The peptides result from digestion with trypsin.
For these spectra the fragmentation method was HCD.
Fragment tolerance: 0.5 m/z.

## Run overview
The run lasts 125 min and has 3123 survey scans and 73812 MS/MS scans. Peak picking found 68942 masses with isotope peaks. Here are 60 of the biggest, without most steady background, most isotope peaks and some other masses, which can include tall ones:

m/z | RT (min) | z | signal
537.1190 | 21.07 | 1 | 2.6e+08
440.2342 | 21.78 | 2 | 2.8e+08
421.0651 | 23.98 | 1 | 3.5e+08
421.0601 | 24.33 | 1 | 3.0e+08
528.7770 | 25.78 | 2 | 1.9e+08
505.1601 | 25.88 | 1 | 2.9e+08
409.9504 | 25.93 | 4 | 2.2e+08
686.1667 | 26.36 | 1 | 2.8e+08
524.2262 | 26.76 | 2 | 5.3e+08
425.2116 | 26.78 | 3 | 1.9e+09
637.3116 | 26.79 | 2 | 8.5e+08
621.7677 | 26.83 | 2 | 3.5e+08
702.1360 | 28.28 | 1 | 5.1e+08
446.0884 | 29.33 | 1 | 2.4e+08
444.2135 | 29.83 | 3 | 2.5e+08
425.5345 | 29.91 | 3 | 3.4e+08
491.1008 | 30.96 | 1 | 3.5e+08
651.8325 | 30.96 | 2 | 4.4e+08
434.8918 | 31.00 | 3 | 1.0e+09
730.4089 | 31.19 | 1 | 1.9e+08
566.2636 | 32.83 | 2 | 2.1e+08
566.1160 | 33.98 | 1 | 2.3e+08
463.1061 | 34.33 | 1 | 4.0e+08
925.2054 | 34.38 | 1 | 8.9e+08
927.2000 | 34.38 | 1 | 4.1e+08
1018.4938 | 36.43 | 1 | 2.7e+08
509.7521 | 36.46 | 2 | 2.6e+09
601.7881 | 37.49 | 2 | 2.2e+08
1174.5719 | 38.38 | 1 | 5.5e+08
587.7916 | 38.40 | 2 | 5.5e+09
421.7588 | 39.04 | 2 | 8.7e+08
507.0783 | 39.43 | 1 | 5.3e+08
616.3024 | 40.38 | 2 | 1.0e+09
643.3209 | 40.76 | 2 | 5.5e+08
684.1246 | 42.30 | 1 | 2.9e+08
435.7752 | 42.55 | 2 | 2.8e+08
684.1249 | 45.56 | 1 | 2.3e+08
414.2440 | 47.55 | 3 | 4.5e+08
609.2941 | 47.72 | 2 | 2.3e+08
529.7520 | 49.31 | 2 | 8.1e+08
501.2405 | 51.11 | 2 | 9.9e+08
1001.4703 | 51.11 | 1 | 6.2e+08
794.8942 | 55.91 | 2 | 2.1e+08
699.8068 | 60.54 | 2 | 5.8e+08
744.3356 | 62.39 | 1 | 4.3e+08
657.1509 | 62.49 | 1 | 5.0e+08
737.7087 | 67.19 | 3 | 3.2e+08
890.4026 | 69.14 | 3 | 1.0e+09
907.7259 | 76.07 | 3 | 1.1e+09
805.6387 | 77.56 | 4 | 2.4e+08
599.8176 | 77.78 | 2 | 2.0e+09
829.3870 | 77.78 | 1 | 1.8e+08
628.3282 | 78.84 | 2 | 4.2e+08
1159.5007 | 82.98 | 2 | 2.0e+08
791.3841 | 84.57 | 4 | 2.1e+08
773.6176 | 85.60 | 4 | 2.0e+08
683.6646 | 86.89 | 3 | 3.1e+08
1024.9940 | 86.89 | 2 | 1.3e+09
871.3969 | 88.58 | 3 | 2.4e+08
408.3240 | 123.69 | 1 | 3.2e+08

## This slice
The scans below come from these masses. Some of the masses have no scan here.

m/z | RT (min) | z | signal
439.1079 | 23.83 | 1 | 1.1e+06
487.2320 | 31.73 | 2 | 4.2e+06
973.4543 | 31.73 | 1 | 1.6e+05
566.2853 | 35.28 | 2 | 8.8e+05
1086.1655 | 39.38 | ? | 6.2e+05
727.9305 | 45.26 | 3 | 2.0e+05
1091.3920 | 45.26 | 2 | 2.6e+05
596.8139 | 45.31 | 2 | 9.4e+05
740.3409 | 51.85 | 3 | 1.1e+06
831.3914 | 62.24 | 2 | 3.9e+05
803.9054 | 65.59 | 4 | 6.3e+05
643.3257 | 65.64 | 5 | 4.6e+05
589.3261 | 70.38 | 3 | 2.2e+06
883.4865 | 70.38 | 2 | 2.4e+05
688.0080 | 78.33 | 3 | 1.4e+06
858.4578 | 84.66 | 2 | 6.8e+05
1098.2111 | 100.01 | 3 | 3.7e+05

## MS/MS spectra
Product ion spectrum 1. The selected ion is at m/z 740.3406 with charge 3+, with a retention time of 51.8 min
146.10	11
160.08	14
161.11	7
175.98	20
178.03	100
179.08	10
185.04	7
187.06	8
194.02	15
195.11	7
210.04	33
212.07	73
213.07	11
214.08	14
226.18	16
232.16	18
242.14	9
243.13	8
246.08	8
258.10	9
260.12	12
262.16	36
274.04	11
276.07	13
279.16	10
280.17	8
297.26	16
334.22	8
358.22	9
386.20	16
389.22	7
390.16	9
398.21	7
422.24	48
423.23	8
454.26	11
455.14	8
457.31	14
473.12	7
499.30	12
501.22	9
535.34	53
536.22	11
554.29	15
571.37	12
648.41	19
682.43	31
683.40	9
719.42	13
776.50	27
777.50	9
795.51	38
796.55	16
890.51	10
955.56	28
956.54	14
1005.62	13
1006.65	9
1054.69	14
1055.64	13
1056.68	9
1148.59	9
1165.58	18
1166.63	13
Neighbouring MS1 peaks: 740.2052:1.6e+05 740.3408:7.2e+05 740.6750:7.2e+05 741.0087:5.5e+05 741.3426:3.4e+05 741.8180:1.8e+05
Potential peptides:
* KPAPC[Carbamidomethyl]QIC[Carbamidomethyl]VC[Carbamidomethyl]DNGAILC[Carbamidomethyl]DK: 99%
Marked peaks:
mz,ion
212.07,y3 2+
535.34,y4
422.24,y3
795.51,b7
262.16,y2
682.43,b6
955.56,b8
776.50,y7
648.41,y5
1165.58,y10
297.26,b3
796.55,b7 13C
226.18,b2
554.29,b5
1054.69,b9
956.54,b8 13C
719.42,y6
1005.62,y9
1166.63,y10 13C
536.22,y4 13C
890.51,y8
279.16,b3-H2O
683.40,b6 13C
1148.59,y10-NH3
1006.65,y9 13C
423.23,y3 13C
398.21,b7 2+

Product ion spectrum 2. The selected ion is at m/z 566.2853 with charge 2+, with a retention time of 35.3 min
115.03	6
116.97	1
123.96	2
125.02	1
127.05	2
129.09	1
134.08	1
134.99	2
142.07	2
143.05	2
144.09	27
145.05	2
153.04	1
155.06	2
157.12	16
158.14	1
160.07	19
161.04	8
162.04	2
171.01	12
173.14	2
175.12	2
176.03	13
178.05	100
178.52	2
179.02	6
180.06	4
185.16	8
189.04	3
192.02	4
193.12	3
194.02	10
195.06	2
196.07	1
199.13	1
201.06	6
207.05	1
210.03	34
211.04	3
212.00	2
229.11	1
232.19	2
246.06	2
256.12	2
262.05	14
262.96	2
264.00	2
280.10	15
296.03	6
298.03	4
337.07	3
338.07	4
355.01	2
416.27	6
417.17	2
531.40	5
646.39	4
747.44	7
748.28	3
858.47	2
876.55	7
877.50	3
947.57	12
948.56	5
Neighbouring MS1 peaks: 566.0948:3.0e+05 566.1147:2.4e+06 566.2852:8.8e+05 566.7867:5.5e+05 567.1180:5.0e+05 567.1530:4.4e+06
Potential peptides:
* ALAETDDALGR: 90%
Marked peaks:
mz,ion
157.12,a2 or y1-H2O
947.57,y9
185.16,b2
747.44,y7
876.55,y8
416.27,y4
948.56,y9 13C
531.40,y5
646.39,y6
748.28,y7 13C
877.50,y8 13C
175.12,y1
256.12,b3
858.47,y8-H2O
232.19,y2
417.17,y4 13C

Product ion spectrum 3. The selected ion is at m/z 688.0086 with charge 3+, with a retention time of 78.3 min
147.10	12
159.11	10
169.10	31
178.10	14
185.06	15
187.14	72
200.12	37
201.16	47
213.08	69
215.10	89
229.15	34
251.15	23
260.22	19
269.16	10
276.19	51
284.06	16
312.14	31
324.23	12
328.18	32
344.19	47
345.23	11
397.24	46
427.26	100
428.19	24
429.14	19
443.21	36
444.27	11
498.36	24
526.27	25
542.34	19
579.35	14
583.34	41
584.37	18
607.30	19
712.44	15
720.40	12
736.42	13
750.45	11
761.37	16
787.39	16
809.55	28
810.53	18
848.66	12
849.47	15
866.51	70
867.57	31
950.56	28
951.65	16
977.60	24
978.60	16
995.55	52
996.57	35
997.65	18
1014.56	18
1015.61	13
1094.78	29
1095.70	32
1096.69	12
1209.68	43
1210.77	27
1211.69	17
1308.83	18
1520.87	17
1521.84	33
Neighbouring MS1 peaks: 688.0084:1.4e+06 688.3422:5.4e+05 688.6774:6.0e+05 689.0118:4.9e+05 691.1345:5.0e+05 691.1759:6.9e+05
Potential peptides:
* VDIDVPDVDVEGPEWHLK: 99%
Marked peaks:
mz,ion
427.26,b8 2+
215.10,b2
187.14,a2
866.51,y7
995.55,y8
397.24,y3
1209.68,y10
583.34,y4
443.21,b4
996.57,y8 13C
328.18,b3
867.57,y7 13C
809.55,y6
1210.77,y10 13C
977.60,y8-H2O
498.36,y8 2+
260.22,y2
542.34,b5
1308.83,y11
584.37,y4 13C
1520.87,y13
978.60,y8-H2O 13C
761.37,y13 2+
712.44,y5
849.47,y7-NH3
579.35,y15 3+
736.42,b7-H2O
147.10,y1
444.27,b4 13C
159.11,Imm-W

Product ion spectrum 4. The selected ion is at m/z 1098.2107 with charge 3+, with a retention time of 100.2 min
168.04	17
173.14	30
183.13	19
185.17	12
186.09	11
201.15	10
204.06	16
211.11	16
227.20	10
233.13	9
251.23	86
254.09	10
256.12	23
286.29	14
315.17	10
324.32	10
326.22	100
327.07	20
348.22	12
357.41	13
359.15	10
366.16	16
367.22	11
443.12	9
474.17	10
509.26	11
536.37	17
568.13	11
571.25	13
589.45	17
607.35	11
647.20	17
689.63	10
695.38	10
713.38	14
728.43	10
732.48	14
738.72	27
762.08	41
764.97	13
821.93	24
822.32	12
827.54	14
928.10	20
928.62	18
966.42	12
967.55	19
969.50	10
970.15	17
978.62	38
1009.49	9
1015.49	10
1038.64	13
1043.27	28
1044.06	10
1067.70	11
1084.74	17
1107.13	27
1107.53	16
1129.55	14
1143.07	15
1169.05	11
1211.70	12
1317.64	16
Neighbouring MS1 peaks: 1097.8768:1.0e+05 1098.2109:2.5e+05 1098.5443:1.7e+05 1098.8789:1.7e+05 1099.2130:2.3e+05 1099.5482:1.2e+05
Potential peptides: no reliable match

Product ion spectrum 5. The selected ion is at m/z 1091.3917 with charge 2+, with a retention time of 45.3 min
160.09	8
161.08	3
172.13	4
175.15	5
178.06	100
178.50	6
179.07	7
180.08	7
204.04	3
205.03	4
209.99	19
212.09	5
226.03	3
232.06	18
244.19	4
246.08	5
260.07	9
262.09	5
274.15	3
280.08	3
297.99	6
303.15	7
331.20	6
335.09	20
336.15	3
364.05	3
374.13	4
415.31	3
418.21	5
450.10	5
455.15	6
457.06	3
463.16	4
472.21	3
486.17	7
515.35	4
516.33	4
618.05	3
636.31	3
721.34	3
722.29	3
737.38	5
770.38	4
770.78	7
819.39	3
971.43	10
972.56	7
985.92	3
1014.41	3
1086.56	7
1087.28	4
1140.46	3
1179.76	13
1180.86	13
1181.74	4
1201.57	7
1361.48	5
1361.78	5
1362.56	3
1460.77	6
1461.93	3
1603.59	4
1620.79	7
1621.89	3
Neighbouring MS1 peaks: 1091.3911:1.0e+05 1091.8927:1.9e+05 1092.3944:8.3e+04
Potential peptides:
* C[Carbamidomethyl]VNGMC[Carbamidomethyl]VC[Carbamidomethyl]DDAYTGEDC[Carbamidomethyl]R: 99%
Marked peaks:
mz,ion
335.09,y2
232.06,a2
971.43,y8
260.07,b2
1201.57,y10
972.56,y8 13C
1086.56,y9
1620.79,y13
1460.77,y12
737.38,y6
450.10,y3
1361.48,y11
175.15,y1
374.13,b3
1461.93,y12 13C
636.31,y5
722.29,b6
1621.89,y13 13C

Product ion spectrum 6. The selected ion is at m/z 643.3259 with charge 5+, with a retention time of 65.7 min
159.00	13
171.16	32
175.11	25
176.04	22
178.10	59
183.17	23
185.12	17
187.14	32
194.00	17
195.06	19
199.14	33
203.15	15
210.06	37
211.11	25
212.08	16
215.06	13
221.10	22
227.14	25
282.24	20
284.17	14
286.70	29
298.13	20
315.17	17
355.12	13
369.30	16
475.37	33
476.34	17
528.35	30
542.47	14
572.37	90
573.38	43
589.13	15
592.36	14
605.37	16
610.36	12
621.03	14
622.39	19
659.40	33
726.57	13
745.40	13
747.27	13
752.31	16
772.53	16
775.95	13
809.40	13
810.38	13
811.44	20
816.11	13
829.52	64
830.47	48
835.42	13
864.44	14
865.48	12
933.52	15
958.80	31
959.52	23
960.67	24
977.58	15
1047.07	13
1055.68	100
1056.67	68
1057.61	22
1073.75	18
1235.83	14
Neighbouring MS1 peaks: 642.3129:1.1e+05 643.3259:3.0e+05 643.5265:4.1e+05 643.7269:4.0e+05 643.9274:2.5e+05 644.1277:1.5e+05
Potential peptides:
* LPTTLELGHC[Carbamidomethyl]IIHAENDDKPEGLSPSVNR: 99%
Marked peaks:
mz,ion
1055.68,y10
572.37,y5
1056.67,y10 13C
829.52,y8
573.38,y5 13C
475.37,y4
659.40,y6
528.35,y10 2+
286.70,y5 2+
175.11,y1
183.17,a2
811.44,y8-H2O
772.53,y7
284.17,a3
1235.83,b11
592.36,y11 2+
864.44,y16 2+
816.11,y22 3+

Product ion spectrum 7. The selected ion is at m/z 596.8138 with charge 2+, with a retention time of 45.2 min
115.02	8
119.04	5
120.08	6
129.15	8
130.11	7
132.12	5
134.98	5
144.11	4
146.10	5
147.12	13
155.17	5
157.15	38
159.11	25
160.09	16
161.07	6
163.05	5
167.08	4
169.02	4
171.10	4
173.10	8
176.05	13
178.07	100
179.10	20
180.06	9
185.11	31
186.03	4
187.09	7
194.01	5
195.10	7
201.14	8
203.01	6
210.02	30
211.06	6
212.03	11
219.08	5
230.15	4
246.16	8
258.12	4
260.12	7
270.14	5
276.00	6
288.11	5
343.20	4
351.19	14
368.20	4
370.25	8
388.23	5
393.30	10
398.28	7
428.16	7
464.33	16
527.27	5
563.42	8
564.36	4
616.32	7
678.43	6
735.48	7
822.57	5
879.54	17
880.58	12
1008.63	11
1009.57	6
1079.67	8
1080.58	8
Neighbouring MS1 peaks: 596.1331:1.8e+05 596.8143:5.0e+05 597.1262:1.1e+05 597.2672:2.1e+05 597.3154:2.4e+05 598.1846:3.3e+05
Potential peptides:
* LAEGSGDVAFVK: 99%
Marked peaks:
mz,ion
157.15,a2
185.11,b2
879.54,y9
464.33,y4
147.12,y1
880.58,y9 13C
1008.63,y10
393.30,y3
246.16,y2
563.42,y5
1079.67,y11
129.15,y1-H2O
735.48,y7
1009.57,y10 13C
120.08,Imm-F
678.43,y6
822.57,y8
368.20,y7 2+
343.20,a4
564.36,y5 13C
167.08,b2-H2O

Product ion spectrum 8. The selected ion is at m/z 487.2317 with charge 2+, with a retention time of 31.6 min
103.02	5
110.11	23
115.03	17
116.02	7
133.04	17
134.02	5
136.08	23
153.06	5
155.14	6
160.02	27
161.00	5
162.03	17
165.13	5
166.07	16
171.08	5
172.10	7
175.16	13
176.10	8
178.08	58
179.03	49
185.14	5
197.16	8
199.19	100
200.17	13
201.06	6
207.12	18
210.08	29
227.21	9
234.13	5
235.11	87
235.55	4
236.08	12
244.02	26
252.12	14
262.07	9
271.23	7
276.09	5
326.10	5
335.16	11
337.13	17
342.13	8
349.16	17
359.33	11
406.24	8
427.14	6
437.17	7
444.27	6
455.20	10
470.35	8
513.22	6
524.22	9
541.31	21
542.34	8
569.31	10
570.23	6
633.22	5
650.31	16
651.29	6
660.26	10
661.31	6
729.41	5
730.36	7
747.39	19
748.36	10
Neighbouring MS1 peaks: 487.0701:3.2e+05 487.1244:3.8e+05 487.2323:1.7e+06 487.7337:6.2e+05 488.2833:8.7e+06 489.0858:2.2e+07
Potential peptides:
* LIPHNGYC[Carbamidomethyl]: 98%
Marked peaks:
mz,ion
199.19,a2
110.11,Imm-H
136.08,Imm-Y
747.39,y6
650.31,y5
748.36,y6 13C
227.21,b2
342.13,y2
730.36,y6-NH3
651.29,y5 13C
513.22,y4
633.22,y5-NH3

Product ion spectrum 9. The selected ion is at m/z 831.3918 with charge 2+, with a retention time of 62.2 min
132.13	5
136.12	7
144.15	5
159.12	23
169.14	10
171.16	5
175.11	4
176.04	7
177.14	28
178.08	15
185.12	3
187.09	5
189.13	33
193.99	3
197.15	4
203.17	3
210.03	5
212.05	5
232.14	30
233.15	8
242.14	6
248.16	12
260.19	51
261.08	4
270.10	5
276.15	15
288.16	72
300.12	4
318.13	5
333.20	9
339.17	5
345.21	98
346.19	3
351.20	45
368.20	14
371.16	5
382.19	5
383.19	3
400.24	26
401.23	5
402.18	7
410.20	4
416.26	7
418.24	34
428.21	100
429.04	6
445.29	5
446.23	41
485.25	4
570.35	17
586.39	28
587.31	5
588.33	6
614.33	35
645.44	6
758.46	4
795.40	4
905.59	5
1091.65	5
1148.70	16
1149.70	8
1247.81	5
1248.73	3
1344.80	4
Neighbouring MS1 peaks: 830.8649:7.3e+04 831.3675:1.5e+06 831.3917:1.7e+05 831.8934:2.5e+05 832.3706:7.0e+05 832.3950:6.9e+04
Potential peptides:
* DSDPVGGEFLAEGGGVR: 90%
Marked peaks:
mz,ion
428.21,y5-NH3
1148.70,y12
1149.70,y12 13C
429.04,y5-NH3 13C
645.44,y7
905.59,y9
445.29,y5
1247.81,y13
1091.65,y11
318.13,b3
1344.80,y14
758.46,y8
300.12,b3-H2O
1248.73,y13 13C
203.17,b2
185.12,b2-H2O

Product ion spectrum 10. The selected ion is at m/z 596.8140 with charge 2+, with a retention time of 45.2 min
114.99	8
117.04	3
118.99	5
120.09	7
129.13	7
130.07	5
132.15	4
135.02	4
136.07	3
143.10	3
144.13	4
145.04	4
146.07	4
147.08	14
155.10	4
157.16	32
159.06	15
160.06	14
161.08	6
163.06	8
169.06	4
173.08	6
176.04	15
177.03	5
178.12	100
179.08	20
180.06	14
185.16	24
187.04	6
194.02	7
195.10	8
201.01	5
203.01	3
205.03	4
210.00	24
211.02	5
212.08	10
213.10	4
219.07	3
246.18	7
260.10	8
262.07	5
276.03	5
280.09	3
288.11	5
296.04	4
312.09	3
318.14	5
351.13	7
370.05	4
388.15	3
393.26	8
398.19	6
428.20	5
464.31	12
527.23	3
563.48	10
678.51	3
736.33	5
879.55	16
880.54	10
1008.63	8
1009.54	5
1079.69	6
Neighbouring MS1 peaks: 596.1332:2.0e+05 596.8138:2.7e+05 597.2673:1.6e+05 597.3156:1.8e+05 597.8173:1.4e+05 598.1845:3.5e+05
Same precursor as scan 7 and at about the same time. Shared peaks include scan 7's y2, y3, y4, y5, y6, y9, y10 and y11.
Potential peptides:
* LAEGSGDVAFVK: 99%
Marked peaks:
mz,ion
157.16,a2
185.16,b2
879.55,y9
147.08,y1
464.31,y4
563.48,y5
880.54,y9 13C
1008.63,y10
393.26,y3
120.09,Imm-F
129.13,y1-H2O
246.18,y2
1079.69,y11
1009.54,y10 13C
296.04,b3-H2O
678.51,y6

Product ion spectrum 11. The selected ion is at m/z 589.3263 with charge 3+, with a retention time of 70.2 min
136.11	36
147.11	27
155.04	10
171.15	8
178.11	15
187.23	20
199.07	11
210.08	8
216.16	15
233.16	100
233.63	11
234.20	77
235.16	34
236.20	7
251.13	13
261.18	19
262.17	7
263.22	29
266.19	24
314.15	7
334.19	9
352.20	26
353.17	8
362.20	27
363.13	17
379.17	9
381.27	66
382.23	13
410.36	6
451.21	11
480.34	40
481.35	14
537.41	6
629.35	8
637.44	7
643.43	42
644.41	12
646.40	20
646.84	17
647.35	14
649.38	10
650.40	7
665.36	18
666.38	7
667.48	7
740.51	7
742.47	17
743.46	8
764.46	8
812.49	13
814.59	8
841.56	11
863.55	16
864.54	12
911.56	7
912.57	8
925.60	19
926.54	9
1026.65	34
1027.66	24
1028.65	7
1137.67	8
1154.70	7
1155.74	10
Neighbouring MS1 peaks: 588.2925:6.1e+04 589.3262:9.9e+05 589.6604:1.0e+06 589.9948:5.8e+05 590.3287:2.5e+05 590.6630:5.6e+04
Potential peptides:
* FLTIHQGQVVYVFSK: 99%
Marked peaks:
mz,ion
233.16,a2
234.20,y2
381.27,y3
643.43,y5
480.34,y4
136.11,Imm-Y
1026.65,y9
362.20,b3
147.11,y1
1027.66,y9 13C
646.40,y11 2+
261.18,b2
925.60,b8
742.47,y6
216.16,y2-H2O
481.35,y4 13C
382.23,y3 13C
644.41,y5 13C
841.56,y7
334.19,a3
926.54,b8 13C
743.46,y6 13C
1137.67,y10-NH3
1154.70,y10
740.51,b6
637.44,y11-H2O 2+

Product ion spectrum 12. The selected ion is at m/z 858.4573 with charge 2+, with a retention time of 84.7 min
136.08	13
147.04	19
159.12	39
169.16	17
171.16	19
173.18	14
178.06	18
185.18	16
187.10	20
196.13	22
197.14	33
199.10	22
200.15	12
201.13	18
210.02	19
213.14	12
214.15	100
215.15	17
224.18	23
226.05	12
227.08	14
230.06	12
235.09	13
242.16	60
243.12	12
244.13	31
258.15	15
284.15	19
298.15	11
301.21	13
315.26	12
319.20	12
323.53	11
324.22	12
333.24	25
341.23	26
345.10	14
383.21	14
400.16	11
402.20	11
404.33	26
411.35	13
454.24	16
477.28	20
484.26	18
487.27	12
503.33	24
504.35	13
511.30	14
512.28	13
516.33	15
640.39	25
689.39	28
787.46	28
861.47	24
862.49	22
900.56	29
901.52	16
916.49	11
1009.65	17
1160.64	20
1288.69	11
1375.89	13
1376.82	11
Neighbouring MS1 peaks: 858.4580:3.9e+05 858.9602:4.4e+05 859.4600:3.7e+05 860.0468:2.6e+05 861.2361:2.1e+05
Potential peptides:
* QIVSEQGITAWVAWK: 99%
Marked peaks:
mz,ion
214.15,a2
242.16,b2
159.12,Imm-W
689.39,y5
341.23,b3
404.33,y3
333.24,y2
503.33,y4
861.47,y7
224.18,b2-H2O
147.04,y1
516.33,y9 2+
324.22,b3-NH3
315.26,y2-H2O
1288.69,y11

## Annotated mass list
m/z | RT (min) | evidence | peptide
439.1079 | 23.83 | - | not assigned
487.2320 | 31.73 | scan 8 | LIPHNGYC[Carbamidomethyl]
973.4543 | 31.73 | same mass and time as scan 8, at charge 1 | LIPHNGYC[Carbamidomethyl]
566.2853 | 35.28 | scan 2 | ALAETDDALGR
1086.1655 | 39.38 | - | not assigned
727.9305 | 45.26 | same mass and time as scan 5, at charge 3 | C[Carbamidomethyl]VNGMC[Carbamidomethyl]VC[Carbamidomethyl]DDAYTGEDC[Carbamidomethyl]R
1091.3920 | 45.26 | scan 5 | C[Carbamidomethyl]VNGMC[Carbamidomethyl]VC[Carbamidomethyl]DDAYTGEDC[Carbamidomethyl]R
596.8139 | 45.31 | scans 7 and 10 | LAEGSGDVAFVK
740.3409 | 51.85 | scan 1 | KPAPC[Carbamidomethyl]QIC[Carbamidomethyl]VC[Carbamidomethyl]DNGAILC[Carbamidomethyl]DK
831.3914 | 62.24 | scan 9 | DSDPVGGEFLAEGGGVR
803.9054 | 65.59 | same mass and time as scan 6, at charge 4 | LPTTLELGHC[Carbamidomethyl]IIHAENDDKPEGLSPSVNR
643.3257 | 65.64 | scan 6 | LPTTLELGHC[Carbamidomethyl]IIHAENDDKPEGLSPSVNR
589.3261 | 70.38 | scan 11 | FLTIHQGQVVYVFSK
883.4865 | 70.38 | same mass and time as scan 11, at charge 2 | FLTIHQGQVVYVFSK
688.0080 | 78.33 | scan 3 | VDIDVPDVDVEGPEWHLK
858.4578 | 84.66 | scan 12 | QIVSEQGITAWVAWK
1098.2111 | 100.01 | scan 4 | not assigned